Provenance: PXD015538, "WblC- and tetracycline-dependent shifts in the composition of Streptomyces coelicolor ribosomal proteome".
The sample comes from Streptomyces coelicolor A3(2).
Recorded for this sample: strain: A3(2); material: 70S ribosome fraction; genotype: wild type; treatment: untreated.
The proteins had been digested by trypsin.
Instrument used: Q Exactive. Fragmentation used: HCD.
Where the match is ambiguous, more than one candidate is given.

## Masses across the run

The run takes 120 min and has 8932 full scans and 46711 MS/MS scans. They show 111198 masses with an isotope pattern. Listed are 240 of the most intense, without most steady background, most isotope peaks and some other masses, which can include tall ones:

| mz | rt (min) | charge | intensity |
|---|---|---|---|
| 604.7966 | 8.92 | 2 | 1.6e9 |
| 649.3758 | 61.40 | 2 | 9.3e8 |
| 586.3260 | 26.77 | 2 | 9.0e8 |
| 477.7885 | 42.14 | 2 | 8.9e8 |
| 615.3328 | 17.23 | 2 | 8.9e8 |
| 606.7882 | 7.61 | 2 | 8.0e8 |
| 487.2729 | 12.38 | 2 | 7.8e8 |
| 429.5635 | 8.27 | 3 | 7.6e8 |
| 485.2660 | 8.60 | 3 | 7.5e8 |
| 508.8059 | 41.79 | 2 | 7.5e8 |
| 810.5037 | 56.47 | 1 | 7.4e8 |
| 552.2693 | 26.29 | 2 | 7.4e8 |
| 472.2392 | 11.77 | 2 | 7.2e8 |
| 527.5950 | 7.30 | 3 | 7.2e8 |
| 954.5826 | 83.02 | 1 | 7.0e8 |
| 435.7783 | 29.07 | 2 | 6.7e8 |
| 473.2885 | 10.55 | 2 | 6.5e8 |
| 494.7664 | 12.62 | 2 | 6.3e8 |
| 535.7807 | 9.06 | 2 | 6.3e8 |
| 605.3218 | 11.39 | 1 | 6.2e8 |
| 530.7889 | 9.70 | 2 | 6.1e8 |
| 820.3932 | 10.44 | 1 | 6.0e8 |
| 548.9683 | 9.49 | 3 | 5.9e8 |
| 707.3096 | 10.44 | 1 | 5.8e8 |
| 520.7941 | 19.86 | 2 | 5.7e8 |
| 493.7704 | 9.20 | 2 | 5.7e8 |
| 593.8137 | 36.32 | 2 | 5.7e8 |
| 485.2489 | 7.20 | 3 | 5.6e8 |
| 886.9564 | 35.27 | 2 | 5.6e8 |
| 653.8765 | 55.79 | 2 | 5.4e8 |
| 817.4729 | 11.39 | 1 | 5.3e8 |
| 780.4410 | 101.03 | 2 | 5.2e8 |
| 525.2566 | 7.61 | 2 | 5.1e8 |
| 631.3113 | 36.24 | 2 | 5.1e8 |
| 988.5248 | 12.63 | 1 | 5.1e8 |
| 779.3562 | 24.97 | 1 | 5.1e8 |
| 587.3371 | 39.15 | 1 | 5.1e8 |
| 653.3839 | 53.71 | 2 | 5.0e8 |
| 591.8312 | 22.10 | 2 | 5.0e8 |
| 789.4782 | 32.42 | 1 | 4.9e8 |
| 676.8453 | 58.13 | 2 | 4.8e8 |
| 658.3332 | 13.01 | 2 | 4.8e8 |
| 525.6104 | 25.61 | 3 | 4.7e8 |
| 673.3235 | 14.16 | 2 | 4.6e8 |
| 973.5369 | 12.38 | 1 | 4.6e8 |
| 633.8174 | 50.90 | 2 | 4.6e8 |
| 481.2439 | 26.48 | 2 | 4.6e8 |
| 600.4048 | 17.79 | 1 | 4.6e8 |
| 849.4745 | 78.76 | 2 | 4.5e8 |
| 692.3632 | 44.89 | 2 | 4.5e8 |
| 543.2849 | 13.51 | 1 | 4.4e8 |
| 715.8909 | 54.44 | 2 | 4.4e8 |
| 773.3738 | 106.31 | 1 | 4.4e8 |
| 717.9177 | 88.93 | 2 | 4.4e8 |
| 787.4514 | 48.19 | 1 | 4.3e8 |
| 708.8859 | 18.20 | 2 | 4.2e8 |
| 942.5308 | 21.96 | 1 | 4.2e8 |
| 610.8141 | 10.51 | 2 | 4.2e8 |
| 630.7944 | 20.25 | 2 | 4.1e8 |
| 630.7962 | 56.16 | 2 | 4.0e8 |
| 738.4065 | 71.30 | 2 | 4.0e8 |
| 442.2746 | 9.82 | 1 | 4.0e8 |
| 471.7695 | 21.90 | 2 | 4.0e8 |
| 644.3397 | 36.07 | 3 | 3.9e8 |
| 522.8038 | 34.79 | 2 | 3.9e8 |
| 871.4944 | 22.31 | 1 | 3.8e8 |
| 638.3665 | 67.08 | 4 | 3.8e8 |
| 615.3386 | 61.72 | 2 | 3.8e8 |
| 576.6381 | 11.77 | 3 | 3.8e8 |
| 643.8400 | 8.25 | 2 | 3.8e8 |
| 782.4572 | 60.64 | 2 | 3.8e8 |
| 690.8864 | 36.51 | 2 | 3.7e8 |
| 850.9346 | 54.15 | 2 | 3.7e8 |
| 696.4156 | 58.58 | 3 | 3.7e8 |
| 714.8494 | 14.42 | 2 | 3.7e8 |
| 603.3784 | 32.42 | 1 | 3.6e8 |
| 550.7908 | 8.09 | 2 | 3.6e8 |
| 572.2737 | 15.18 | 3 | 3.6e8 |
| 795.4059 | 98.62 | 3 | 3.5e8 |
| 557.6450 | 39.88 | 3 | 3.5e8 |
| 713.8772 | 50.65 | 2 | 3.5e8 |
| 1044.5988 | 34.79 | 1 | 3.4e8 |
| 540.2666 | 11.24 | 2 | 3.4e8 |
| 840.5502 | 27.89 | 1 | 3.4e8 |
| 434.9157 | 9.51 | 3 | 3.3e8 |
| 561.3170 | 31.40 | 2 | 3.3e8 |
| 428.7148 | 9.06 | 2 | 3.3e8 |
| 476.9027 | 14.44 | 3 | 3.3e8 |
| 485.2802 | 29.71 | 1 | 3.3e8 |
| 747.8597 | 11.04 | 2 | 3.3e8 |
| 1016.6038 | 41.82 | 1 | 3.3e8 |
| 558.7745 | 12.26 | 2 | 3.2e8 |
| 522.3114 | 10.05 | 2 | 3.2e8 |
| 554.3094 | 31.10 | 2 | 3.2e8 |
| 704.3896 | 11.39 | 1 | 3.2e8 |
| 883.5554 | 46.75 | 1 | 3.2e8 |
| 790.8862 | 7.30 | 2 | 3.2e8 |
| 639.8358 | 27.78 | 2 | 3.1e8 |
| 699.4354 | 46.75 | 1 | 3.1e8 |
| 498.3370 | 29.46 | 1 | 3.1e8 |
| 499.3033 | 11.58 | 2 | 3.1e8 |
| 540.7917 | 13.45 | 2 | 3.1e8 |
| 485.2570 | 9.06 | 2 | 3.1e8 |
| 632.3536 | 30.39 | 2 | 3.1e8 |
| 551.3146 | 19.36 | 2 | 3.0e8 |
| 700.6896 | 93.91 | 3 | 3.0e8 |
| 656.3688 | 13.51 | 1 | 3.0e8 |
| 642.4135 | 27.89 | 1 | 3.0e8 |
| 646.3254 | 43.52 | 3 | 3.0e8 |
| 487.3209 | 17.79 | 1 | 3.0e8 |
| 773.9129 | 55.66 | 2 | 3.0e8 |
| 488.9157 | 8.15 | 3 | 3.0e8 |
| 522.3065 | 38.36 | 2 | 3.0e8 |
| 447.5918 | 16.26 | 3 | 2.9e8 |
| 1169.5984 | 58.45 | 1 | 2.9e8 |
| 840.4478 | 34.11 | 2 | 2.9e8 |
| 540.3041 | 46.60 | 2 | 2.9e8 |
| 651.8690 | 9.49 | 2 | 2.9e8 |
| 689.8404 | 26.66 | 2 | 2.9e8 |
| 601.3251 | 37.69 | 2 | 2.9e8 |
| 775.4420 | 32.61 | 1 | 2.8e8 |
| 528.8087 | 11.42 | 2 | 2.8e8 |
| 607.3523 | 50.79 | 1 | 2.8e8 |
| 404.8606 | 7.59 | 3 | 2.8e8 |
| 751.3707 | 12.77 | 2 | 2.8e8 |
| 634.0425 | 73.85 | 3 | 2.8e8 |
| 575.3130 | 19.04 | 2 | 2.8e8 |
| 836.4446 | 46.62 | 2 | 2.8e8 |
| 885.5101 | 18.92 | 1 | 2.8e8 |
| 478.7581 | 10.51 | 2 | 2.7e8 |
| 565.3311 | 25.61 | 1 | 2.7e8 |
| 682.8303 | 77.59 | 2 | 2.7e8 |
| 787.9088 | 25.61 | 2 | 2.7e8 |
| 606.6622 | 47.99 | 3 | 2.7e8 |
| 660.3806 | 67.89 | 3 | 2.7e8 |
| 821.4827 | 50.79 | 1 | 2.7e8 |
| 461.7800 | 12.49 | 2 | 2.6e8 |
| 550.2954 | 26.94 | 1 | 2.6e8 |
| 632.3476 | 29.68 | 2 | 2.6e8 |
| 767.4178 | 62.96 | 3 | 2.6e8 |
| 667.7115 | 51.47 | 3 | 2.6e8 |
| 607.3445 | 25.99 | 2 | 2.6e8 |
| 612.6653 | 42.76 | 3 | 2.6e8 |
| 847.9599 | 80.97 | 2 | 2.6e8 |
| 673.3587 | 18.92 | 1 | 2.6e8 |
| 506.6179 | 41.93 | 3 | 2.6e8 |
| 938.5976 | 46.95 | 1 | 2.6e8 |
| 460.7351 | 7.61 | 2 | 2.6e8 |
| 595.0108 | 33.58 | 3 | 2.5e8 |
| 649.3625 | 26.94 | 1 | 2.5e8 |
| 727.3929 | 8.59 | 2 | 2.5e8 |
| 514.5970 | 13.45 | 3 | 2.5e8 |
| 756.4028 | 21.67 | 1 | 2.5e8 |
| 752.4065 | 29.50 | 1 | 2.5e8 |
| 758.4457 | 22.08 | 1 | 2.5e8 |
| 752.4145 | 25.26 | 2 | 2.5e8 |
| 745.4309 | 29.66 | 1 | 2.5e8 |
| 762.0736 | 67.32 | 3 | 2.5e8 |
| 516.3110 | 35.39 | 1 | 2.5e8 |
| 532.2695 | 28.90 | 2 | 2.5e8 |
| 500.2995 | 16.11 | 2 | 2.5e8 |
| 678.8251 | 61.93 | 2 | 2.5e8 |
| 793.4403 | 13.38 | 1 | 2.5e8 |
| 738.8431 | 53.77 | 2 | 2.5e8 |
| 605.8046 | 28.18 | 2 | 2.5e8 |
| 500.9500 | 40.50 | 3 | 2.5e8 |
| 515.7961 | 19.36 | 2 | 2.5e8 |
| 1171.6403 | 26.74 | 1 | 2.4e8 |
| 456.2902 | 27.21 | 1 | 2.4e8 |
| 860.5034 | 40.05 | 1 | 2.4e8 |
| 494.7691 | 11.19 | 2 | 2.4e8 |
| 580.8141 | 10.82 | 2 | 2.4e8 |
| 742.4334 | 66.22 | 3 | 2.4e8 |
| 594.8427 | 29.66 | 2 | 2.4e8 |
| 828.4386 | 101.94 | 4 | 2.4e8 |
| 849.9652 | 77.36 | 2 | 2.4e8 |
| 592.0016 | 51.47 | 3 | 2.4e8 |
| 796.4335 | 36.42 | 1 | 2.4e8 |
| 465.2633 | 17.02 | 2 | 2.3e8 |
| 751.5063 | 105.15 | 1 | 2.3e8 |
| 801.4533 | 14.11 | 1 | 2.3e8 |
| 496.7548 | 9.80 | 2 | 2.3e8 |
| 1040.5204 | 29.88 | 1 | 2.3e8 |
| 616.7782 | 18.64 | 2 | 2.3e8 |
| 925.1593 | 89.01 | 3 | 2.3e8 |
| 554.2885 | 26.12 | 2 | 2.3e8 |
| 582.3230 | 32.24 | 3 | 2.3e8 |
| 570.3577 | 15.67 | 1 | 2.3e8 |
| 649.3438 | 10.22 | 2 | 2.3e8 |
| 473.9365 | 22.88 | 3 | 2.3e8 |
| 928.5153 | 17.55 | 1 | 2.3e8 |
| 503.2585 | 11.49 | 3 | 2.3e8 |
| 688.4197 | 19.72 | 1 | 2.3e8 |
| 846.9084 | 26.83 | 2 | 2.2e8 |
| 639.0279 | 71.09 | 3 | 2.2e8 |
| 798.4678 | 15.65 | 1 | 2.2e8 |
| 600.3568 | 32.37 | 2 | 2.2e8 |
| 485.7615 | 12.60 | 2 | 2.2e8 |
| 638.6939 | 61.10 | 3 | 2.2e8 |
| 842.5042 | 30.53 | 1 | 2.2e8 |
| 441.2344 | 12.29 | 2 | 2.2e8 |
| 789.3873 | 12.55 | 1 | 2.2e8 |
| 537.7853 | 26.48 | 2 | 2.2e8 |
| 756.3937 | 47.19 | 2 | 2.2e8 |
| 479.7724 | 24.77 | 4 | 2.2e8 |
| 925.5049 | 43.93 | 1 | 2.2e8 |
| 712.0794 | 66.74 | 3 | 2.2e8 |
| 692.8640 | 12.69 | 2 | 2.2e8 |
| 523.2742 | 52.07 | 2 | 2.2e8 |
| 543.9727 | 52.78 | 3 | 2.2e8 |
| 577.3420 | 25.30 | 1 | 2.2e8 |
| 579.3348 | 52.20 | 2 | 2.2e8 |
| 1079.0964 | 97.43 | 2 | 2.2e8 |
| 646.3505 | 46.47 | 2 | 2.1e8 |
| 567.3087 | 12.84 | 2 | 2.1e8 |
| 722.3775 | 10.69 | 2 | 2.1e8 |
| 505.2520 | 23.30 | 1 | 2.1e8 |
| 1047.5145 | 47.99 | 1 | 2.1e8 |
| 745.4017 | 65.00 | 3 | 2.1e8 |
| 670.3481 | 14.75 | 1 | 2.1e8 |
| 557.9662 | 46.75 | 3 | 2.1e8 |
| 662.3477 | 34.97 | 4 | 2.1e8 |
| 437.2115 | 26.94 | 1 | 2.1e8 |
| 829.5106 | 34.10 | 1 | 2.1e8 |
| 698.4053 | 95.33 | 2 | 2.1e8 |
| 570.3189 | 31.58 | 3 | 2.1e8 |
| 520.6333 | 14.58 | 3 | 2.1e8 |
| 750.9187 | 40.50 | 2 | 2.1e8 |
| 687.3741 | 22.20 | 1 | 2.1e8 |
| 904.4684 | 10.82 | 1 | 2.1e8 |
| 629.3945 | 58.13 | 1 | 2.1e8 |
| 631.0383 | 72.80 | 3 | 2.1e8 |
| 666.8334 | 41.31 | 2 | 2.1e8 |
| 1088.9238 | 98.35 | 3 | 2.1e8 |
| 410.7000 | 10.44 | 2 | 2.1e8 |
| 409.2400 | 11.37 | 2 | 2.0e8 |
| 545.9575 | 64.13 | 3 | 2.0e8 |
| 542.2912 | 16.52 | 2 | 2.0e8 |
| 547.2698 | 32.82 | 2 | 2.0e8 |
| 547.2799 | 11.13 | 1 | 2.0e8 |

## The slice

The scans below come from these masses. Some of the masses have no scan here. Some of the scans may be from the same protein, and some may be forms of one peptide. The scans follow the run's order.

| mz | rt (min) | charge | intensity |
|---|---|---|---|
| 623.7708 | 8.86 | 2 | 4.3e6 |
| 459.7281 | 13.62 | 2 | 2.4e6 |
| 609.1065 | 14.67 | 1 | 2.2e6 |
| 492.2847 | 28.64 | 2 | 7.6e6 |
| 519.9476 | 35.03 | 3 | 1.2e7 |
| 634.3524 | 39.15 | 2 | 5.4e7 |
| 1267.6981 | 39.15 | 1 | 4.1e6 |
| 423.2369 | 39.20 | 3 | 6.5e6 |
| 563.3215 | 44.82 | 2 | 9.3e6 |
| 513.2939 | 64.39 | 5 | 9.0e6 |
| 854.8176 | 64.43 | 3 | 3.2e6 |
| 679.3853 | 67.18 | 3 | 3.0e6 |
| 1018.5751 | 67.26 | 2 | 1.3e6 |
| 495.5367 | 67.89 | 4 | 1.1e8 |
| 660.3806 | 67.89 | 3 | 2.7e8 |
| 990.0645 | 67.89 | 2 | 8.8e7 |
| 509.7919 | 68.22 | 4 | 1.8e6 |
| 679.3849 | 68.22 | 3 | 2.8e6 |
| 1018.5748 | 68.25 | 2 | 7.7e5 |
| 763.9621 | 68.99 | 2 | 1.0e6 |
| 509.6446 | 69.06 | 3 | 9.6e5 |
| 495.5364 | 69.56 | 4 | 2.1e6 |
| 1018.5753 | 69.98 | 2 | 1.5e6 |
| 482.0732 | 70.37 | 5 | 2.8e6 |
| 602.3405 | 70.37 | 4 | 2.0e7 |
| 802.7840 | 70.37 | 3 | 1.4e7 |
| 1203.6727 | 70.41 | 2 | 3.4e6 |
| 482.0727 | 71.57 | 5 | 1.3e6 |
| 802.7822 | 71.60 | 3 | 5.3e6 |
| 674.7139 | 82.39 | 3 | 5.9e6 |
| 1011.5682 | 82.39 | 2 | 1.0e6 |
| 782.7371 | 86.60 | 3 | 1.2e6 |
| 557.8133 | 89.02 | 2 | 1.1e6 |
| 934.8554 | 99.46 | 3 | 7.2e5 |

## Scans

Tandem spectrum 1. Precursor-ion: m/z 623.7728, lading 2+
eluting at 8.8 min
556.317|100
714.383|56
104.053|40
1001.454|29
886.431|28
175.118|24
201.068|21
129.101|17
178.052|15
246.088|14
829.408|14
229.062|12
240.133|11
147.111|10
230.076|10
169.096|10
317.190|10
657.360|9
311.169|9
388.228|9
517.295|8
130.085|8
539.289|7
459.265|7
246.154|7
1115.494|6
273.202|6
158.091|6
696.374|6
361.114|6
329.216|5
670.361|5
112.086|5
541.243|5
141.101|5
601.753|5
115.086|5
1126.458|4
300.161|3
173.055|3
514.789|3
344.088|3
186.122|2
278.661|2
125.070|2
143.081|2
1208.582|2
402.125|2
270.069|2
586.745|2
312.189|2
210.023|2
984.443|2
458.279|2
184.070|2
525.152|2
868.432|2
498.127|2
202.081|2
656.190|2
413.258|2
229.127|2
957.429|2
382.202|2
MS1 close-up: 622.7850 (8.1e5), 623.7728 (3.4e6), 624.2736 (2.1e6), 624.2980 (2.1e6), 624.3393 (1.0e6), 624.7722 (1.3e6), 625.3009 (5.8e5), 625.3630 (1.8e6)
Annotated peaks:
* 556.32 = y_6
* 714.38 = y_8
* 104.05 = imm M
* 1001.45 = y_11
* 886.43 = y_10
* 175.12 = y_1
* 246.09 = b_2
* 829.41 = y_9
* 229.06 = b_2-NH3
* 240.13 = int PAA
* 230.08 = int ND
* 169.10 = int PA
* 317.19 = y_3
* 657.36 = y_7
* 311.17 = int PAAA
* 388.23 = y_4
* 539.29 = y_6-NH3
* 459.27 = y_5
* 246.15 = y_2
* 1115.49 = y_12
* 158.09 = y_1-NH3
* 696.37 = y_8-H2O
* 361.11 = b_3
* 112.09 = imm R-NH3
* 141.10 = int PA-CO
* 115.09 = int AA-CO
* 300.16 = y_3-NH3
* 173.06 = int DG
* 344.09 = b_3-NH3
* 278.66 = y_6 2+
* 143.08 = int AA
* 402.13 = int NDGD
* 202.08 = int ND-CO
* 229.13 = y_2-NH3
* 382.20 = int PAAAA
First choice: MNDGDGTPAAAAR
Probability correct: 0.99
Protein: Glycosyl transferase (SCO1423, Q9RKY2)

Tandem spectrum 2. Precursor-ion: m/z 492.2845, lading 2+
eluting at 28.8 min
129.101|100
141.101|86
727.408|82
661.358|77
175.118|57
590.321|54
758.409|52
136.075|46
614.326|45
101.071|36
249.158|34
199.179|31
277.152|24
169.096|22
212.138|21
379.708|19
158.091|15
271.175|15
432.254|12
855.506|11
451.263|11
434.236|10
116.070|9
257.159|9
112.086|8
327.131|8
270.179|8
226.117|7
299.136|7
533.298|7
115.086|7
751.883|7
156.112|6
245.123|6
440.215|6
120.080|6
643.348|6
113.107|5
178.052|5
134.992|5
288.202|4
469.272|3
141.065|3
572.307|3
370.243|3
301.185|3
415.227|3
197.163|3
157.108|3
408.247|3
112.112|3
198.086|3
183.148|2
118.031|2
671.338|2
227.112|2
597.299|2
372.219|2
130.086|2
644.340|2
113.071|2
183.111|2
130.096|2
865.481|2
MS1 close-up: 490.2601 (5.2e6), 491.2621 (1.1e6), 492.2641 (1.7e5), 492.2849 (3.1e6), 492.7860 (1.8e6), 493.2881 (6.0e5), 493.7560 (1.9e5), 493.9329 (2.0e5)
Annotated peaks:
* 727.41 = y_5
* 175.12 = y_1
* 136.08 = imm Y
* 614.33 = y_4
* 101.07 = a_1
* 158.09 = y_1-NH3
* 271.18 = y_2-NH3
* 855.51 = y_6
* 451.26 = y_3
* 434.24 = y_3-NH3
* 257.16 = b_2
* 112.09 = imm R-NH3
* 533.30 = b_4
* 440.22 = int LYY
* 288.20 = y_2
* 370.24 = b_3
* 157.11 = y_1-H2O
* 597.30 = y_4-NH3
First choice: [+57.0215]-AKLYYLR
Probability correct: 0.90
Protein: Large ribosomal subunit protein bL19 (rplS, P0A477)

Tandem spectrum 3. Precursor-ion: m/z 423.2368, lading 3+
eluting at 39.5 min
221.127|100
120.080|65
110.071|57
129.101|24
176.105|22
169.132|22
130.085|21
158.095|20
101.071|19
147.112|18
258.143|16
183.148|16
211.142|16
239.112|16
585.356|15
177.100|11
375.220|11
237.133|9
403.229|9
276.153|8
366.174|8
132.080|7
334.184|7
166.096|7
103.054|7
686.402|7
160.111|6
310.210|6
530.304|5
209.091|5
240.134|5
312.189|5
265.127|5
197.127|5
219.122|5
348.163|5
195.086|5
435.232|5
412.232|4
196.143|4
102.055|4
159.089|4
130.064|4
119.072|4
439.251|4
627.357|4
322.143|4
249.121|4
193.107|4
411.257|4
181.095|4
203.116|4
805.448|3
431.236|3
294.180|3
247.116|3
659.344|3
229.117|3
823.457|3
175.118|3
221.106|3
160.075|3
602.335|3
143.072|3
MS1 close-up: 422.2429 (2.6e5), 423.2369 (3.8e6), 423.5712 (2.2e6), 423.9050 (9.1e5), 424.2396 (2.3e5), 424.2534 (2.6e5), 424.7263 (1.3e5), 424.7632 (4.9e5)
Annotated peaks:
* 221.13 = a_2
* 120.08 = imm F
* 110.07 = imm H
* 129.10 = y_1-H2O
* 169.13 = int PV-CO
* 130.09 = y_1-NH3
* 147.11 = y_1
* 258.14 = y_2-H2O
* 183.15 = int PI-CO
* 211.14 = int PI
* 239.11 = int HT
* 585.36 = y_5
* 375.22 = y_3
* 237.13 = int VH
* 403.23 = y_7-H2O 2+
* 276.15 = y_2
* 334.18 = int PVH
* 686.40 = y_6
* 310.21 = int PIV
* 312.19 = int TPI
* 197.13 = int PV
* 435.23 = int PVHT
* 412.23 = y_7 2+
* 102.06 = imm E
* 130.06 = y_2-NH3 2+
* 439.25 = int PIVE
* 249.12 = b_2
* 411.26 = int TPIV
* 805.45 = y_7-H2O
* 294.18 = int TPI-H2O
* 229.12 = int VE
* 823.46 = y_7
First choice: TFPVHTPIVEK
Probability correct: 0.99
Protein: Large ribosomal subunit protein bL19 (rplS, P0A477)

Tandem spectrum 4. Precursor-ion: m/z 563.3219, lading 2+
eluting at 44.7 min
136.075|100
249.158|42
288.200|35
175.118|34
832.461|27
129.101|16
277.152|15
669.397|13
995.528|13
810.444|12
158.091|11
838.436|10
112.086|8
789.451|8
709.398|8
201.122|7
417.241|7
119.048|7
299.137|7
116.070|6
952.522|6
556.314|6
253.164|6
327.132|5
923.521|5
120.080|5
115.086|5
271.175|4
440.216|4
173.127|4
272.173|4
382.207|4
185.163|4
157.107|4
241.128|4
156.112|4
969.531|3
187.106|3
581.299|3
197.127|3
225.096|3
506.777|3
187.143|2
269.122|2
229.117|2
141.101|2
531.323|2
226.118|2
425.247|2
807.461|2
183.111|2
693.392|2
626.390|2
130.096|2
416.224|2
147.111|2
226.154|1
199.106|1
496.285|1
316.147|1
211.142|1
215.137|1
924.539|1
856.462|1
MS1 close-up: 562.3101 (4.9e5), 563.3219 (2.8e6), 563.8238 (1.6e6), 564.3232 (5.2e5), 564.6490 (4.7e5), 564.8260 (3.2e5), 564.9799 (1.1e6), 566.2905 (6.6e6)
Annotated peaks:
* 136.08 = imm Y
* 249.16 = a_2
* 288.20 = y_2
* 175.12 = y_1
* 832.46 = y_6-NH3
* 277.15 = b_2
* 669.40 = y_5-NH3
* 995.53 = y_7-NH3
* 810.44 = a_6
* 158.09 = y_1-NH3
* 838.44 = b_6
* 112.09 = imm R-NH3
* 709.40 = b_5
* 417.24 = y_3
* 299.14 = int YY-CO
* 556.31 = y_4-NH3
* 327.13 = int YY
* 271.18 = y_2-NH3
* 440.22 = b_3
* 157.11 = y_1-H2O
* 506.78 = y_7 2+
* 425.25 = y_6 2+
First choice: LYYLRELR
Probability correct: 0.99
Protein: Large ribosomal subunit protein bL19 (rplS, P0A477)

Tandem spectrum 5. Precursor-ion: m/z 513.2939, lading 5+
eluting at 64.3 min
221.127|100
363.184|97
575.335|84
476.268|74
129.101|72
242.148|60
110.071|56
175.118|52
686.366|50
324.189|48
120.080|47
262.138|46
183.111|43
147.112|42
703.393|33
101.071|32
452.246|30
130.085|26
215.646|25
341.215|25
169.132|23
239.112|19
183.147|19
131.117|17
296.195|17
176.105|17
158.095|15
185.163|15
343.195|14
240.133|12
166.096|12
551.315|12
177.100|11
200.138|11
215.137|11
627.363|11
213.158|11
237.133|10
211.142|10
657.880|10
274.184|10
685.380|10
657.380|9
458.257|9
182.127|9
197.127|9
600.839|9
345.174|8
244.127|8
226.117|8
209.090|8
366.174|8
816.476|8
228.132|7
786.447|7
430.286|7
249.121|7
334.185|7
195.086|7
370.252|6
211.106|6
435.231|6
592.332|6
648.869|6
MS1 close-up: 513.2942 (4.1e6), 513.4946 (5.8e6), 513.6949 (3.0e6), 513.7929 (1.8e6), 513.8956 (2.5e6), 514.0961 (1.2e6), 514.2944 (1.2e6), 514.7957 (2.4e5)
Annotated peaks:
* 221.13 = a_2
* 110.07 = imm H
* 175.12 = y_1
* 120.08 = imm F
* 215.65 = y_3 2+
* 627.36 = y_16 3+
* 657.88 = y_11 2+ 13C
* 657.38 = y_11 2+
* 600.84 = y_10 2+
* 430.29 = y_3
* 249.12 = b_2
* 334.19 = int PVH
* 435.23 = int PVHT
* 592.33 = y_10-NH3 2+
* 648.87 = y_11-NH3 2+
First choice: TFPVHTPIVEKIELVTRGDVRR
Probability correct: 0.90
Protein: Large ribosomal subunit protein bL19 (rplS, P0A477)

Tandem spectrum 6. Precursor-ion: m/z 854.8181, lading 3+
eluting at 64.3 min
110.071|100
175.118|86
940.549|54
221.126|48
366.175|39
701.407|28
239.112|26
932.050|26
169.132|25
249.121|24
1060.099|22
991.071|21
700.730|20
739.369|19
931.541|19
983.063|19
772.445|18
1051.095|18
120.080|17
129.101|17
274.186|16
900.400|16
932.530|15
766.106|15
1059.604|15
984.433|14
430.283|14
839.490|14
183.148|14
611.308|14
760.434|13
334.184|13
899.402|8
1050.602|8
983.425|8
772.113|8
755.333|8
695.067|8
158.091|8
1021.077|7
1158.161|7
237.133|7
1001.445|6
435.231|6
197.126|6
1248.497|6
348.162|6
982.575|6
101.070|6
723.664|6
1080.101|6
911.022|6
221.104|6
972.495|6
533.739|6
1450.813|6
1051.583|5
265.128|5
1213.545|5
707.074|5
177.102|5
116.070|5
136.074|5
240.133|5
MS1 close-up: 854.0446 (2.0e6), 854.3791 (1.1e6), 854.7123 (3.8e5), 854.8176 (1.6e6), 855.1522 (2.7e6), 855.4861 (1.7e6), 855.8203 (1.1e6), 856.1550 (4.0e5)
The same neutral mass as scan 5, in a different charge state and at about the same time. Recurring here: that scan's b_2, y_1 and y_3.
Annotated peaks:
* 110.07 = imm H
* 175.12 = y_1
* 940.55 = y_16 2+
* 221.13 = a_2
* 239.11 = int HT
* 932.05 = y_16-H2O 2+ 13C
* 169.13 = int PV-CO
* 249.12 = b_2
* 1060.10 = y_18 2+ 13C
* 991.07 = y_17 2+
* 931.54 = y_16-H2O 2+
* 772.45 = y_20 3+ 13C
* 1051.10 = y_18-NH3 2+
* 120.08 = imm F
* 1059.60 = y_18 2+
* 430.28 = y_3
* 334.18 = int PVH
* 1050.60 = y_18-H2O 2+
* 772.11 = y_20 3+
* 158.09 = y_1-NH3
* 237.13 = int VH
* 435.23 = int PVHT
* 197.13 = int PV
First choice: TFPVHTPIVEKIELVTRGDVRR
Probability correct: 0.90
Protein: Large ribosomal subunit protein bL19 (rplS, P0A477)
Likely co-fragmented peptide: DIHPEYVETQVSC[+57.0215]TC[+57.0215]GASFTTR (3+), giving b_3 366.18, y_5 611.31, y_7 739.37, b_6 755.33, y_8 899.40

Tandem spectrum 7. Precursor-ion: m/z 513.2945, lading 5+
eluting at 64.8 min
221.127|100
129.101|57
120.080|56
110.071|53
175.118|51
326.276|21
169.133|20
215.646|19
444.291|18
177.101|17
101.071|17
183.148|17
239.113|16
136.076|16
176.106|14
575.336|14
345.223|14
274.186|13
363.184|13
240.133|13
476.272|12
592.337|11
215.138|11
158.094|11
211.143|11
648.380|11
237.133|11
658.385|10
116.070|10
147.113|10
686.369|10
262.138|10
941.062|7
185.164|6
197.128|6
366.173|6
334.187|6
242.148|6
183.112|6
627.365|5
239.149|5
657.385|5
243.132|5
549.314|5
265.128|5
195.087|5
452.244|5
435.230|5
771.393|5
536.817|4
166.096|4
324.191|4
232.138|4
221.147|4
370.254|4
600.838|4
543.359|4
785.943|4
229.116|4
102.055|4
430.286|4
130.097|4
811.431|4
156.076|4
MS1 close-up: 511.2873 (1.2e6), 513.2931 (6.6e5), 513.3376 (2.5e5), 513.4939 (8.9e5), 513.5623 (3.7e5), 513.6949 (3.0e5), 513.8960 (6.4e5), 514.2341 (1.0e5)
The same precursor as scan 5. Recurring here: that scan's y_1, y_3, y_3 2+, y_10 2+, y_11 2+ and y_16 3+.
Annotated peaks:
* 221.13 = a_2
* 120.08 = imm F
* 110.07 = imm H
* 175.12 = y_1
* 215.65 = y_3 2+
* 592.34 = y_10-NH3 2+
* 158.09 = y_1-NH3
* 648.38 = y_11-H2O 2+
* 334.19 = int PVH
* 627.37 = y_16 3+
* 657.39 = y_11 2+
* 435.23 = int PVHT
* 600.84 = y_10 2+
* 785.94 = y_13 2+
* 102.06 = imm E
* 430.29 = y_3
First choice: TFPVHTPIVEKIELVTRGDVRR
Probability correct: 0.90
Protein: Large ribosomal subunit protein bL19 (rplS, P0A477)

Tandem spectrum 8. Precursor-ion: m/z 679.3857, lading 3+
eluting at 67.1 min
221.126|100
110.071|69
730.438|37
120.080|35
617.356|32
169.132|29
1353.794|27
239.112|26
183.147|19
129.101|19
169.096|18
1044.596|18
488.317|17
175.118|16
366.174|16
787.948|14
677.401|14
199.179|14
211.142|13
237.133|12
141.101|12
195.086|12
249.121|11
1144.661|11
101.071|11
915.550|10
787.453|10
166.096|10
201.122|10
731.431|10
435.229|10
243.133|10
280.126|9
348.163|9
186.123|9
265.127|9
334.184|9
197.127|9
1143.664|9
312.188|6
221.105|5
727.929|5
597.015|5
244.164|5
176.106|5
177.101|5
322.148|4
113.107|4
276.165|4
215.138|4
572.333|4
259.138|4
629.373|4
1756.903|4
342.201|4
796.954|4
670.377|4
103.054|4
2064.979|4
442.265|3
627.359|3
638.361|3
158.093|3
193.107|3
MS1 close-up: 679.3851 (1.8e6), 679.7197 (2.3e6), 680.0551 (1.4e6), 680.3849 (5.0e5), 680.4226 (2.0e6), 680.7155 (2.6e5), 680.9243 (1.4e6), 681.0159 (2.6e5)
Relative to scan 6, the neutral mass is about 526.30 Da lighter. Shared peaks include that scan's b_2 and y_1. Shifted by that mass, divided by the ion's charge: that scan's y_16 2+ to 677.40 (y_11 2+ here), y_17 2+ to 727.93 (y_12 2+ here).
Annotated peaks:
* 221.13 = a_2
* 110.07 = imm H
* 730.44 = y_6
* 120.08 = imm F
* 617.36 = y_5
* 169.13 = int PV-CO
* 1353.79 = y_11
* 239.11 = int HT
* 183.15 = int PI-CO
* 1044.60 = y_8
* 488.32 = y_4
* 175.12 = y_1
* 787.95 = y_13-NH3 2+
* 677.40 = y_11 2+
* 211.14 = int PI
* 237.13 = int VH
* 249.12 = b_2
* 1144.66 = y_9 13C
* 915.55 = y_7
* 787.45 = y_13-H2O 2+
* 201.12 = int VT
* 435.23 = int PVHT
* 243.13 = int IE
* 334.18 = int PVH
* 197.13 = int PV
* 1143.66 = y_9
* 312.19 = int TPI
* 727.93 = y_12 2+
* 276.17 = y_2
* 215.14 = int IE-CO
* 572.33 = y_9 2+
* 259.14 = y_2-NH3
* 342.20 = int IVE
* 158.09 = y_1-NH3
First choice: TFPVHTPIVEK[+57.0215]IELVTR
Probability correct: 0.90
Protein: Large ribosomal subunit protein bL19 (rplS, P0A477)

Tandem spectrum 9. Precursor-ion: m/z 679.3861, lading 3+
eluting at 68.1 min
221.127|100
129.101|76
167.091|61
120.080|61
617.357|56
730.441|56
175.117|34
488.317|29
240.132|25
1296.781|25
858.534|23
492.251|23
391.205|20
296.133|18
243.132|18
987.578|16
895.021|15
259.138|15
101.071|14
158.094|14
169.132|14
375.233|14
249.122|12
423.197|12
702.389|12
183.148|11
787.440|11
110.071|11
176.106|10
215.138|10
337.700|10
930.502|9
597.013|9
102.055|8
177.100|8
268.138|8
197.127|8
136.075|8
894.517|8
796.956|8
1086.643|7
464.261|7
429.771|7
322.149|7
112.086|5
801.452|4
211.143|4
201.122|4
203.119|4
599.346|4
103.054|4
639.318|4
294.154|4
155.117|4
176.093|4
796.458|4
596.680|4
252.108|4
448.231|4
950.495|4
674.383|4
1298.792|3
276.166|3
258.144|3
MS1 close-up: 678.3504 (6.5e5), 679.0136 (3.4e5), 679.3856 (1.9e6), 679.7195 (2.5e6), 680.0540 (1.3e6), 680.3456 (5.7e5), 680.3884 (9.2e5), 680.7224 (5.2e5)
The same precursor as scan 8. A modification may sit on another residue here, which would move the fragments between the two sites. Recurring here: scan 8's b_2, y_1, y_2, y_4, y_5 and y_6.
Annotated peaks:
* 221.13 = a_2
* 120.08 = imm F
* 617.36 = y_5
* 730.44 = y_6
* 175.12 = y_1
* 488.32 = y_4
* 240.13 = int EK-H2O
* 1296.78 = y_11
* 858.53 = y_7
* 492.25 = int PVH[+57.0215]T
* 391.21 = int PVH[+57.0215]
* 296.13 = int H[+57.0215]T
* 243.13 = int IE
* 987.58 = y_8
* 895.02 = y_15 2+ 13C
* 259.14 = y_2-NH3
* 158.09 = y_1-NH3
* 169.13 = int PV-CO
* 375.23 = y_3
* 249.12 = b_2
* 702.39 = int PVH[+57.0215]TPI
* 183.15 = int PI-CO
* 110.07 = imm H
* 215.14 = int IE-CO
* 597.01 = y_15 3+ 13C
* 102.06 = imm E
* 268.14 = int H[+57.0215]T-CO
* 197.13 = int PV
* 894.52 = y_15 2+
* 796.96 = y_13 2+ 13C
* 1086.64 = y_9
* 429.77 = y_7 2+
* 112.09 = imm R-NH3
* 211.14 = int PI
* 201.12 = int VT
* 599.35 = y_5-H2O
* 639.32 = b_5
* 294.15 = int VH[+57.0215]
* 796.46 = y_13 2+
* 596.68 = y_15 3+
* 950.50 = b_8
* 276.17 = y_2
* 258.14 = int EK
First choice: TFPVH[+57.0215]TPIVEKIELVTR
Probability correct: 0.90
Protein: Large ribosomal subunit protein bL19 (rplS, P0A477)

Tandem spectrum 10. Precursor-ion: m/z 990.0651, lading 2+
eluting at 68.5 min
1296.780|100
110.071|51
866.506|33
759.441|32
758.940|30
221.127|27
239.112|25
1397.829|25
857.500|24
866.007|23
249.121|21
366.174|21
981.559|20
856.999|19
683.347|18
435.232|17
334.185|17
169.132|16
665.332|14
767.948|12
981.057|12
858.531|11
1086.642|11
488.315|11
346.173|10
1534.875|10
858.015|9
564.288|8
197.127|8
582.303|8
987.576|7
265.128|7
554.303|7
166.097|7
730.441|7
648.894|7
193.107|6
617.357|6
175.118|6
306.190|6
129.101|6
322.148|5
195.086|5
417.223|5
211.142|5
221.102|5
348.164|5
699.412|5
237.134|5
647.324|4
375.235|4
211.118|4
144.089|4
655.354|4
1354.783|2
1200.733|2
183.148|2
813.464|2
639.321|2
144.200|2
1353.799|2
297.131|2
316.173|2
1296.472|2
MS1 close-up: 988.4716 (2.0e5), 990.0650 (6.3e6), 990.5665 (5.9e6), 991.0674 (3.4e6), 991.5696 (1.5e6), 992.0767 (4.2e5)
Compared with scan 8, this peptide measures about 57.02 Da lighter. Shared peaks include scan 8's b_2, y_1, y_4, y_5 and y_6. Moved by the same mass, divided by the ion's charge: that scan's y_7 to 858.53, y_8 to 987.58, y_9 to 1086.64, y_11 to 1296.78, y_11 2+ to 648.89.
Annotated peaks:
* 1296.78 = y_11
* 110.07 = imm H
* 866.51 = y_15 2+ 13C
* 759.44 = y_13-NH3 2+
* 758.94 = y_13-H2O 2+
* 221.13 = a_2
* 239.11 = int HT
* 1397.83 = y_12
* 857.50 = y_15-NH3 2+
* 866.01 = y_15 2+
* 249.12 = b_2
* 981.56 = precursor-NH3 2+
* 857.00 = y_15-H2O 2+
* 683.35 = b_6
* 435.23 = int PVHT
* 334.19 = int PVH
* 169.13 = int PV-CO
* 665.33 = b_6-H2O
* 767.95 = y_13 2+
* 981.06 = precursor-H2O 2+
* 858.53 = y_7
* 1086.64 = y_9
* 488.32 = y_4
* 346.17 = b_3
* 1534.88 = y_13
* 564.29 = b_5-H2O
* 197.13 = int PV
* 582.30 = b_5
* 987.58 = y_8
* 554.30 = a_5
* 730.44 = y_6
* 648.89 = y_11 2+
* 617.36 = y_5
* 175.12 = y_1
* 211.14 = int PI
* 221.10 = int HT-H2O
* 699.41 = y_12 2+
* 237.13 = int VH
* 375.24 = y_3
* 211.12 = int HT-CO
* 655.35 = a_6
* 183.15 = int PI-CO
First choice: TFPVHTPIVEKIELVTR
Probability correct: 0.99
Protein: Large ribosomal subunit protein bL19 (rplS, P0A477)

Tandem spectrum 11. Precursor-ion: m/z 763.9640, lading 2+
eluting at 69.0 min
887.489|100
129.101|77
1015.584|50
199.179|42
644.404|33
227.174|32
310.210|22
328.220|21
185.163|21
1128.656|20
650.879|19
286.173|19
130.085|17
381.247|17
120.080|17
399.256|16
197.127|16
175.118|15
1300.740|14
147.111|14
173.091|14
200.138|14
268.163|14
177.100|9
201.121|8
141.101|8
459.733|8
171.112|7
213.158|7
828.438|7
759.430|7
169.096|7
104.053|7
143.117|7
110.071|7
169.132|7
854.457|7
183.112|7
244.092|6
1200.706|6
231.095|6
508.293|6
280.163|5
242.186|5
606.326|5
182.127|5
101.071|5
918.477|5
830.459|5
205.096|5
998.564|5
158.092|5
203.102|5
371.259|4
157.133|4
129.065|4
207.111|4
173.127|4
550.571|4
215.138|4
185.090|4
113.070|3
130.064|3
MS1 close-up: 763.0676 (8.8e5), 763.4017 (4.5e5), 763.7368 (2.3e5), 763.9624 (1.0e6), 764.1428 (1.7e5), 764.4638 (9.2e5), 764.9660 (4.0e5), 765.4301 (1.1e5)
Annotated peaks:
* 887.49 = y_9
* 1015.58 = y_10
* 199.18 = a_2
* 644.40 = y_6
* 227.17 = b_2
* 310.21 = b_3-H2O
* 328.22 = b_3
* 185.16 = int LV-CO
* 1128.66 = y_11
* 650.88 = y_13 2+
* 286.17 = int LTA
* 381.25 = b_4-H2O
* 399.26 = b_4
* 197.13 = int LT-H2O
* 175.12 = y_1
* 1300.74 = y_13
* 173.09 = int TA
* 268.16 = int LTA-H2O
* 171.11 = int LG
* 213.16 = int LV
* 759.43 = y_7
* 143.12 = int LG-CO
* 244.09 = int GAD
* 508.29 = y_10 2+
* 242.19 = int LK
* 101.07 = int GA-CO
* 830.46 = y_8
* 998.56 = y_10-NH3
* 158.09 = y_1-NH3
* 371.26 = a_4
* 129.07 = int GA
* 215.14 = int LT
First choice: LLTALKGADLVLGSR
Probability correct: 0.99
Protein: Glycosyl transferase (SCO1423, Q9RKY2)

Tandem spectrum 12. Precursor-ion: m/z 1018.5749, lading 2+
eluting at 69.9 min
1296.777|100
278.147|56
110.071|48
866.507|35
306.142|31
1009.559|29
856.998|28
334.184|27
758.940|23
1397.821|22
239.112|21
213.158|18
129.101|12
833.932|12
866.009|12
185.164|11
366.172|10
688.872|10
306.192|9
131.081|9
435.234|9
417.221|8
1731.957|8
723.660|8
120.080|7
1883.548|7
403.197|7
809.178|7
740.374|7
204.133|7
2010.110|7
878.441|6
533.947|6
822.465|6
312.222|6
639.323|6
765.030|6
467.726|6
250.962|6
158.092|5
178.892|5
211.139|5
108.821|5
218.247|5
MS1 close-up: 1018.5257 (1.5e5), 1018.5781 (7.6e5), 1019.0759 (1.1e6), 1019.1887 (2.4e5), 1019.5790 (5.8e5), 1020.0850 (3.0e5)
Annotated peaks:
* 1296.78 = y_11
* 278.15 = a_2
* 110.07 = imm H
* 306.14 = b_2
* 1009.56 = precursor-H2O 2+
* 857.00 = y_15-H2O 2+
* 334.18 = int PVH
* 758.94 = y_13-H2O 2+
* 1397.82 = y_12
* 239.11 = int HT
* 213.16 = int IV
* 866.01 = y_15 2+
* 185.16 = int IV-CO
* 131.08 = a_1
* 435.23 = int PVHT
* 120.08 = imm F
* 403.20 = b_3
* 740.37 = b_6
* 822.47 = b_14-H2O 2+
* 639.32 = b_5
* 158.09 = y_1-NH3
First choice: [+57.0215]-TFPVHTPIVEKIELVTR
Probability correct: 0.30
Close rivals: other (confidence 0.70)
Protein: Large ribosomal subunit protein bL19 (rplS, P0A477), if the peptide is right

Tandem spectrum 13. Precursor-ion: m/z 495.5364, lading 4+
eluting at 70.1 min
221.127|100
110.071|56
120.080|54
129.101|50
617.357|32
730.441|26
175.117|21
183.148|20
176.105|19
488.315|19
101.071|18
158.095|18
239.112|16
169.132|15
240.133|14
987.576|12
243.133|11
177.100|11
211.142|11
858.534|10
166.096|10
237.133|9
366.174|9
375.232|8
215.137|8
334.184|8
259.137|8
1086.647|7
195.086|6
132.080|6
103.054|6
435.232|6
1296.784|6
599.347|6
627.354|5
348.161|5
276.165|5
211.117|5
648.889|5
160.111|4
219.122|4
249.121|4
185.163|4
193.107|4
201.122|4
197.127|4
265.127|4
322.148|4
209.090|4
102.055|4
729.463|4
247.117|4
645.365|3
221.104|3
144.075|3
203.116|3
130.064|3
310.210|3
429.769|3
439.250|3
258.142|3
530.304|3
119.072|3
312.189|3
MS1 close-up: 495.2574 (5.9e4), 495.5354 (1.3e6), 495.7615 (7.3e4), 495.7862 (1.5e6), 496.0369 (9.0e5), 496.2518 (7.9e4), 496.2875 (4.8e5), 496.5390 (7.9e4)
Same neutral mass as scan 10, in a different charge state, but 2 min later. The peaks in common include scan 10's y_4, y_5, y_6, y_7, y_8, y_9, y_11 and y_11 2+.
Annotated peaks:
* 221.13 = a_2
* 110.07 = imm H
* 120.08 = imm F
* 617.36 = y_5
* 730.44 = y_6
* 175.12 = y_1
* 183.15 = int PI-CO
* 488.32 = y_4
* 239.11 = int HT
* 169.13 = int PV-CO
* 240.13 = int EK-H2O
* 987.58 = y_8
* 243.13 = int IE
* 211.14 = int PI
* 858.53 = y_7
* 237.13 = int VH
* 375.23 = y_3
* 215.14 = int IE-CO
* 334.18 = int PVH
* 259.14 = y_2-NH3
* 1086.65 = y_9
* 435.23 = int PVHT
* 1296.78 = y_11
* 599.35 = y_5-H2O
* 276.17 = y_2
* 211.12 = int HT-CO
* 648.89 = y_11 2+
* 249.12 = b_2
* 201.12 = int VT
* 197.13 = int PV
* 102.06 = imm E
* 645.37 = int PVHTPI
* 221.10 = int HT-H2O
* 310.21 = int PIV
* 429.77 = y_7 2+
* 439.25 = int PIVE
* 258.14 = int EK
* 312.19 = int TPI
First choice: TFPVHTPIVEKIELVTR
Probability correct: 0.99
Protein: Large ribosomal subunit protein bL19 (rplS, P0A477)

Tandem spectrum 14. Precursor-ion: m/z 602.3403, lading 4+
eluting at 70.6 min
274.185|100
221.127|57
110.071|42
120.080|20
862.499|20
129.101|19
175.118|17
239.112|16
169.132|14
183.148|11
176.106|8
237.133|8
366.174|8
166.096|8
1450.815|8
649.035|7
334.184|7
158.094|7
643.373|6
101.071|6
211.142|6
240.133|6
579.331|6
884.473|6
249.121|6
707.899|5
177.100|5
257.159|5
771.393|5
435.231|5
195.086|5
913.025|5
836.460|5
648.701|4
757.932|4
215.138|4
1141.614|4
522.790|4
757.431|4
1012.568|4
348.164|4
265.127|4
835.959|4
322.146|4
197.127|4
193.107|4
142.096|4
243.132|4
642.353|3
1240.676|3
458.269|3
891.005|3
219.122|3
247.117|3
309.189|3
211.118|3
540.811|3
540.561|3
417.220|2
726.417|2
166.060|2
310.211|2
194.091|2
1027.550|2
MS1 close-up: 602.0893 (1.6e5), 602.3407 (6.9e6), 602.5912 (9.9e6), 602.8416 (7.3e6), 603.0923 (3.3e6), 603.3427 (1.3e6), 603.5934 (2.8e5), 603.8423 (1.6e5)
Relative to scan 6, the neutral mass is about 156.10 Da lighter. The peaks in common include that scan's b_2 and y_1. Moved by the same mass, divided by the ion's charge: that scan's y_3 to 274.19 (y_2 here), y_16 2+ to 862.50 (y_15 2+ here), y_17 2+ to 913.03 (y_16 2+ here).
Annotated peaks:
* 274.19 = y_2
* 221.13 = a_2
* 110.07 = imm H
* 120.08 = imm F
* 862.50 = y_15 2+
* 175.12 = y_1
* 239.11 = int HT
* 169.13 = int PV-CO
* 183.15 = int PI-CO
* 237.13 = int VH
* 334.18 = int PVH
* 643.37 = y_11 2+
* 211.14 = int PI
* 579.33 = y_10 2+
* 249.12 = b_2
* 707.90 = y_12 2+
* 257.16 = y_2-NH3
* 435.23 = int PVHT
* 913.03 = y_16 2+
* 757.93 = y_13 2+ 13C
* 215.14 = int IE-CO
* 522.79 = y_9 2+
* 757.43 = y_13 2+
* 197.13 = int PV
* 243.13 = int IE
* 458.27 = y_8 2+
* 211.12 = int HT-CO
* 310.21 = int PIV
* 1027.55 = y_9-NH3
First choice: TFPVHTPIVEKIELVTRGDVR
Probability correct: 0.99
Protein: Large ribosomal subunit protein bL19 (rplS, P0A477)

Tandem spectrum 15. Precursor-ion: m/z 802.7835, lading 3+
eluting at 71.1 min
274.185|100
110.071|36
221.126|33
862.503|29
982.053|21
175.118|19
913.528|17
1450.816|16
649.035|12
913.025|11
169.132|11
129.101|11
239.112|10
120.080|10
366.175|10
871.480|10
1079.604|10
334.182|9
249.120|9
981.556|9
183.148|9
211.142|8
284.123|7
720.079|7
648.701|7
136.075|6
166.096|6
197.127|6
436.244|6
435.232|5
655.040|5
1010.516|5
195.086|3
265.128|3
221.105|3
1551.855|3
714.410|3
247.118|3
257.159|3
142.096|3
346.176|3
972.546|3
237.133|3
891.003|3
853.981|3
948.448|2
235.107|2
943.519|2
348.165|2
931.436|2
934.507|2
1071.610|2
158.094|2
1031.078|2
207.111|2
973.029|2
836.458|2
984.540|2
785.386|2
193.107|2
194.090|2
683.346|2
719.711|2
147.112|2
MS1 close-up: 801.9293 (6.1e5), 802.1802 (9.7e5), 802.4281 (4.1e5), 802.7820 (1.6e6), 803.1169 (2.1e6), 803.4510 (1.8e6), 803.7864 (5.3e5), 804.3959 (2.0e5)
Same neutral mass as scan 14, in a different charge state. Shared peaks include scan 14's b_2, y_1, y_2, y_15 2+ and y_16 2+.
Annotated peaks:
* 274.19 = y_2
* 110.07 = imm H
* 221.13 = a_2
* 862.50 = y_15 2+
* 175.12 = y_1
* 913.53 = y_16 2+ 13C
* 913.03 = y_16 2+
* 169.13 = int PV-CO
* 239.11 = int HT
* 120.08 = imm F
* 1079.60 = y_19 2+
* 334.18 = int PVH
* 249.12 = b_2
* 981.56 = y_17 2+
* 183.15 = int PI-CO
* 211.14 = int PI
* 720.08 = y_19 3+
* 197.13 = int PV
* 435.23 = int PVHT
* 257.16 = y_2-NH3
* 346.18 = b_3
* 972.55 = b_17-NH3 2+
* 237.13 = int VH
* 853.98 = y_15-NH3 2+
* 158.09 = y_1-NH3
* 1031.08 = y_18 2+
* 973.03 = y_17-NH3 2+
* 683.35 = b_6
First choice: TFPVHTPIVEKIELVTRGDVR
Probability correct: 0.90
Protein: Large ribosomal subunit protein bL19 (rplS, P0A477)

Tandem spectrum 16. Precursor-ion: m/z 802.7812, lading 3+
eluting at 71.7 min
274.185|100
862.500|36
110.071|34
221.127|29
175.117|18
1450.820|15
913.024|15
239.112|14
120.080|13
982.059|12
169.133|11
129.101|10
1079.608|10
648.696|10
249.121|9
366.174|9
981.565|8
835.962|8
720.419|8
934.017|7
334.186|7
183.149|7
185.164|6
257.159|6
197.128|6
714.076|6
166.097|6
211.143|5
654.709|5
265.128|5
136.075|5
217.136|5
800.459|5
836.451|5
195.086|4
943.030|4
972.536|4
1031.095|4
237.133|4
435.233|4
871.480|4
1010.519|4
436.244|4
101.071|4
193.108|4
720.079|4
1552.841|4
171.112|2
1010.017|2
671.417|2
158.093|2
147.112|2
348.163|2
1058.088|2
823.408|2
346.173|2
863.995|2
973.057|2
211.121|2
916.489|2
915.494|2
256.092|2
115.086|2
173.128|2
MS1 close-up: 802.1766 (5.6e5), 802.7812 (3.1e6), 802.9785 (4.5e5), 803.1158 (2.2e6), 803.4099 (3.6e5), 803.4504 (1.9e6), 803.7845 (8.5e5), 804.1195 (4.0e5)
Same precursor as scan 15. Shared peaks include that scan's b_3, y_1, y_2, y_15 2+, y_16 2+, y_18 2+, y_19 2+ and y_19 3+.
Annotated peaks:
* 274.19 = y_2
* 862.50 = y_15 2+
* 110.07 = imm H
* 221.13 = a_2
* 175.12 = y_1
* 913.02 = y_16 2+
* 239.11 = int HT
* 120.08 = imm F
* 169.13 = int PV-CO
* 1079.61 = y_19 2+
* 249.12 = b_2
* 720.42 = y_19 3+ 13C
* 334.19 = int PVH
* 183.15 = int PI-CO
* 257.16 = y_2-NH3
* 197.13 = int PV
* 211.14 = int PI
* 972.54 = b_17-NH3 2+
* 1031.10 = y_18 2+
* 237.13 = int VH
* 435.23 = int PVHT
* 720.08 = y_19 3+
* 158.09 = y_1-NH3
* 346.17 = b_3
First choice: TFPVHTPIVEKIELVTRGDVR
Probability correct: 0.90
Protein: Large ribosomal subunit protein bL19 (rplS, P0A477)

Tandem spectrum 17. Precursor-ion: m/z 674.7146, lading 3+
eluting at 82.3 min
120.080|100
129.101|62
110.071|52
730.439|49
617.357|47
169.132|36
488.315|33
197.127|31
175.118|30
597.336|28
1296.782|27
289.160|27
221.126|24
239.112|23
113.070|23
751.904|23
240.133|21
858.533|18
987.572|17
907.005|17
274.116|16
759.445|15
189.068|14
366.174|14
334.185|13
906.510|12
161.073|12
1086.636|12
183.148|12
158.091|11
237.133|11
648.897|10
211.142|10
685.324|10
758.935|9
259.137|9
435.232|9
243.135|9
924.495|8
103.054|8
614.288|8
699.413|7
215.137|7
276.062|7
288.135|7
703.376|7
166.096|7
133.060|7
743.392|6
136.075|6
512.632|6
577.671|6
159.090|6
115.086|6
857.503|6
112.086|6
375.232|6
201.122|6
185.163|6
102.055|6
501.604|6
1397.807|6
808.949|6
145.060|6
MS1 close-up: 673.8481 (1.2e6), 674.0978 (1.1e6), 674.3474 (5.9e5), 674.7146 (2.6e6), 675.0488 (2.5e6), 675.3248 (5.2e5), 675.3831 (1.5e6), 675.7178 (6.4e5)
Relative to scan 8, this peptide measures about 14.01 Da lighter. Recurring here: that scan's y_1, y_4, y_5 and y_6.
Annotated peaks:
* 120.08 = imm F
* 110.07 = imm H
* 730.44 = y_6
* 617.36 = y_5
* 169.13 = int PV-CO
* 488.32 = y_4
* 197.13 = int PV
* 175.12 = y_1
* 1296.78 = y_11
* 239.11 = int HT
* 858.53 = y_7
* 987.57 = y_8
* 274.12 = b_2-H2O
* 334.19 = int PVH
* 1086.64 = y_9
* 183.15 = int PI-CO
* 158.09 = y_1-NH3
* 237.13 = int VH
* 648.90 = y_11 2+
* 211.14 = int PI
* 758.94 = y_13-H2O 2+
* 259.14 = y_2-NH3
* 435.23 = int PVHT
* 699.41 = y_12 2+
* 577.67 = y_15 3+
* 112.09 = imm R-NH3
* 375.23 = y_3
* 201.12 = int VT
* 102.06 = imm E
* 145.06 = b_1
First choice: [+43.0058]-TFPVHTPIVEKIELVTR
Probability correct: 0.90
Protein: Large ribosomal subunit protein bL19 (rplS, P0A477)

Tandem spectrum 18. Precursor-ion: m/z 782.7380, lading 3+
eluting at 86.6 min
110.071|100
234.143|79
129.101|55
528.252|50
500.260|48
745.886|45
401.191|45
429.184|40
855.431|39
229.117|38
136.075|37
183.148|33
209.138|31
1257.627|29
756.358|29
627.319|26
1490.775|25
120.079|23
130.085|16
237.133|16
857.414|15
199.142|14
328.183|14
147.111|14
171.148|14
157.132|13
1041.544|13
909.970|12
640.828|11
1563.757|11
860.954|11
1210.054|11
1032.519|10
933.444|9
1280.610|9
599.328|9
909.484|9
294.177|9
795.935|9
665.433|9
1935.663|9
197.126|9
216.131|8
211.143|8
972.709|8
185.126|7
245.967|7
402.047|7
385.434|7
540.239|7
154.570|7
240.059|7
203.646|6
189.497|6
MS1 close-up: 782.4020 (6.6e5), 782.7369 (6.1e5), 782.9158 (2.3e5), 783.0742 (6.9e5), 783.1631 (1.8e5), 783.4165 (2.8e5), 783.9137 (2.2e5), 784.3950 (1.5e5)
Annotated peaks:
* 110.07 = imm H
* 234.14 = y_2
* 129.10 = y_1-H2O
* 528.25 = b_5
* 500.26 = a_5
* 745.89 = y_13 2+
* 401.19 = a_4
* 429.18 = b_4
* 855.43 = b_8
* 229.12 = int VE
* 136.08 = imm Y
* 183.15 = int PI-CO
* 209.14 = int HV-CO
* 756.36 = b_7
* 627.32 = b_6
* 1490.78 = y_13
* 120.08 = imm F
* 130.09 = y_1-NH3
* 237.13 = int HV
* 199.14 = int VV
* 328.18 = int VVE
* 147.11 = y_1
* 171.15 = int VV-CO
* 640.83 = y_11 2+
* 1032.52 = y_9
* 933.44 = y_8
* 599.33 = a_6
* 909.48 = y_16 2+
* 197.13 = int VP
* 216.13 = y_2-H2O
* 211.14 = int PI
First choice: AGYHVVEVPITFVERELGDSK isolated at M+1
Probability correct: 0.90
Protein: Glycosyl transferase (SCO1423, Q9RKY2)

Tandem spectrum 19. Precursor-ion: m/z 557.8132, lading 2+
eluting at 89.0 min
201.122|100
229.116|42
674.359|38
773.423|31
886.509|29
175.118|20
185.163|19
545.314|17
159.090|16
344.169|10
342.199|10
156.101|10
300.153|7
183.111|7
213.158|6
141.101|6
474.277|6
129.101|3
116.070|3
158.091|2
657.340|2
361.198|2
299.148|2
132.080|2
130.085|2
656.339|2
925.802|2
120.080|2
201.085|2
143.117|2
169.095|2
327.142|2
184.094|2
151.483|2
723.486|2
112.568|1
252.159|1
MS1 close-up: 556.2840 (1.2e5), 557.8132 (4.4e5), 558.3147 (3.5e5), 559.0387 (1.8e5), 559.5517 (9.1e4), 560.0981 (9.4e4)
Annotated peaks:
* 201.12 = a_2
* 229.12 = b_2
* 674.36 = y_5
* 773.42 = y_6
* 886.51 = y_7
* 175.12 = y_1
* 185.16 = int LV-CO
* 545.31 = y_4
* 159.09 = imm W
* 344.17 = y_2-NH3
* 342.20 = b_3
* 300.15 = int VEA
* 213.16 = int LV
* 474.28 = y_3
* 158.09 = y_1-NH3
* 361.20 = y_2
* 656.34 = y_5-H2O
* 201.09 = int EA
First choice: DILVEALWR
Probability correct: 0.99
Protein: Glycosyl transferase (SCO1423, Q9RKY2)

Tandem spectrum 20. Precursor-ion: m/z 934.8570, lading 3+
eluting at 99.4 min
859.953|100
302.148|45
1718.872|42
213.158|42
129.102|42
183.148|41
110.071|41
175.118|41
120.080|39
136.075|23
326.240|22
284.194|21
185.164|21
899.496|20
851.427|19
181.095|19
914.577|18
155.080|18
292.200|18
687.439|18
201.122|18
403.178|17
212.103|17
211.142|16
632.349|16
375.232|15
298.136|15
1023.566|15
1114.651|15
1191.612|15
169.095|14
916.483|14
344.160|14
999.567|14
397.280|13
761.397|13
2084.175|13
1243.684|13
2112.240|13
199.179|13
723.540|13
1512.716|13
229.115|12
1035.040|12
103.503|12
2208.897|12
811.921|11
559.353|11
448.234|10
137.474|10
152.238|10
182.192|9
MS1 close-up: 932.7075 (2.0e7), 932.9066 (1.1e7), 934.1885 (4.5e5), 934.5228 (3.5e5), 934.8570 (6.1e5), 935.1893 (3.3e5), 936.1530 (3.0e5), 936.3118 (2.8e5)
Annotated peaks:
* 859.95 = y_15 2+
* 302.15 = b_3
* 175.12 = y_1
* 120.08 = imm F
* 136.08 = imm Y
* 326.24 = int LVI
* 284.19 = int ALV
* 914.58 = y_8
* 687.44 = y_6
* 375.23 = y_3
* 1114.65 = y_10
* 916.48 = y_16 2+
* 397.28 = int ALVI
* 1243.68 = y_11
* 559.35 = y_5
First choice: FGPLGTALVIIPTYNEAENIKAIVTR isolated at M+2
Probability correct: 0.90
Protein: Glycosyl transferase (SCO1423, Q9RKY2)

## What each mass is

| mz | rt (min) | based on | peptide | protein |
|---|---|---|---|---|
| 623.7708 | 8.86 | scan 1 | MNDGDGTPAAAAR | Glycosyl transferase (Q9RKY2) |
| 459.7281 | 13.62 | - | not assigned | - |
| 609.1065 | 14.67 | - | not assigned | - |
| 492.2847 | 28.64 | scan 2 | [+57.0215]-AKLYYLR | rplS |
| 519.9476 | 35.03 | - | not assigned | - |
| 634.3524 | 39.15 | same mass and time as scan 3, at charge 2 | TFPVHTPIVEK | rplS |
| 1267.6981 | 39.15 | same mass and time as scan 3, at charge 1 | TFPVHTPIVEK | rplS |
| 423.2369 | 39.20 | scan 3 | TFPVHTPIVEK | rplS |
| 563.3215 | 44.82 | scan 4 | LYYLRELR | rplS |
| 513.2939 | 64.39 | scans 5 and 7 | TFPVHTPIVEKIELVTRGDVRR | rplS |
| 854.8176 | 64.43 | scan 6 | TFPVHTPIVEKIELVTRGDVRR | rplS |
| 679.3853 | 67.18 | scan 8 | TFPVHTPIVEK[+57.0215]IELVTR | rplS |
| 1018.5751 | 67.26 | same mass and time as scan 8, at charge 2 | TFPVHTPIVEK[+57.0215]IELVTR | rplS |
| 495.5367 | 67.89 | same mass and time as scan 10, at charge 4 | TFPVHTPIVEKIELVTR | rplS |
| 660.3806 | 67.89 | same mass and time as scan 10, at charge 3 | TFPVHTPIVEKIELVTR | rplS |
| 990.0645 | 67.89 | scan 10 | TFPVHTPIVEKIELVTR | rplS |
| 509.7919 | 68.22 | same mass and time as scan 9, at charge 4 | TFPVH[+57.0215]TPIVEKIELVTR | rplS |
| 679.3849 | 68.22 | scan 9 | TFPVH[+57.0215]TPIVEKIELVTR | rplS |
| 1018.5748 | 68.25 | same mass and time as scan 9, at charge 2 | TFPVH[+57.0215]TPIVEKIELVTR | rplS |
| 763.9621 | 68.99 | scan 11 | LLTALKGADLVLGSR | Glycosyl transferase (Q9RKY2) |
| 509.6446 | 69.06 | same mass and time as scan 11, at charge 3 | LLTALKGADLVLGSR | Glycosyl transferase (Q9RKY2) |
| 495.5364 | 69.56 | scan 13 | TFPVHTPIVEKIELVTR | rplS |
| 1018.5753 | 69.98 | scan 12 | [+57.0215]-TFPVHTPIVEKIELVTR (only a guess) | rplS, if the peptide is right |
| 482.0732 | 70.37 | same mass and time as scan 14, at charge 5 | TFPVHTPIVEKIELVTRGDVR | rplS |
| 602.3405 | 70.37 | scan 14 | TFPVHTPIVEKIELVTRGDVR | rplS |
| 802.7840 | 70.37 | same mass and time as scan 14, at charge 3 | TFPVHTPIVEKIELVTRGDVR | rplS |
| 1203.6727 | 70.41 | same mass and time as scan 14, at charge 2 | TFPVHTPIVEKIELVTRGDVR | rplS |
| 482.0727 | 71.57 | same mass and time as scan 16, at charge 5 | TFPVHTPIVEKIELVTRGDVR | rplS |
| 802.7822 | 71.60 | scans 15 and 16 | TFPVHTPIVEKIELVTRGDVR | rplS |
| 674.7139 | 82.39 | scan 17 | [+43.0058]-TFPVHTPIVEKIELVTR | rplS |
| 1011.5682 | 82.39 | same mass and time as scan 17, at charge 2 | [+43.0058]-TFPVHTPIVEKIELVTR | rplS |
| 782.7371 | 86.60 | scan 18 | AGYHVVEVPITFVERELGDSK isolated at M+1 | Glycosyl transferase (Q9RKY2) |
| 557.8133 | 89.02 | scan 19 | DILVEALWR | Glycosyl transferase (Q9RKY2) |
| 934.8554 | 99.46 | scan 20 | FGPLGTALVIIPTYNEAENIKAIVTR isolated at M+2 | Glycosyl transferase (Q9RKY2) |

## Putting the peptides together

- Scans 1, 11, 18, 19 and 20: 5 peptides of Glycosyl transferase (SCO1423, Q9RKY2). These scans cover residues 1-13, 17-42, 124-138, 212-232 and 236-244 of its 302 residues.
- Scans 2, 3, 4, 5, 6, 7, 8, 9, 10, 13, 14, 15, 16 and 17: 6 peptides of Large ribosomal subunit protein bL19 (rplS, P0A477). These scans cover residues 73-104 of its 116 residues. Scan 12 may belong here too.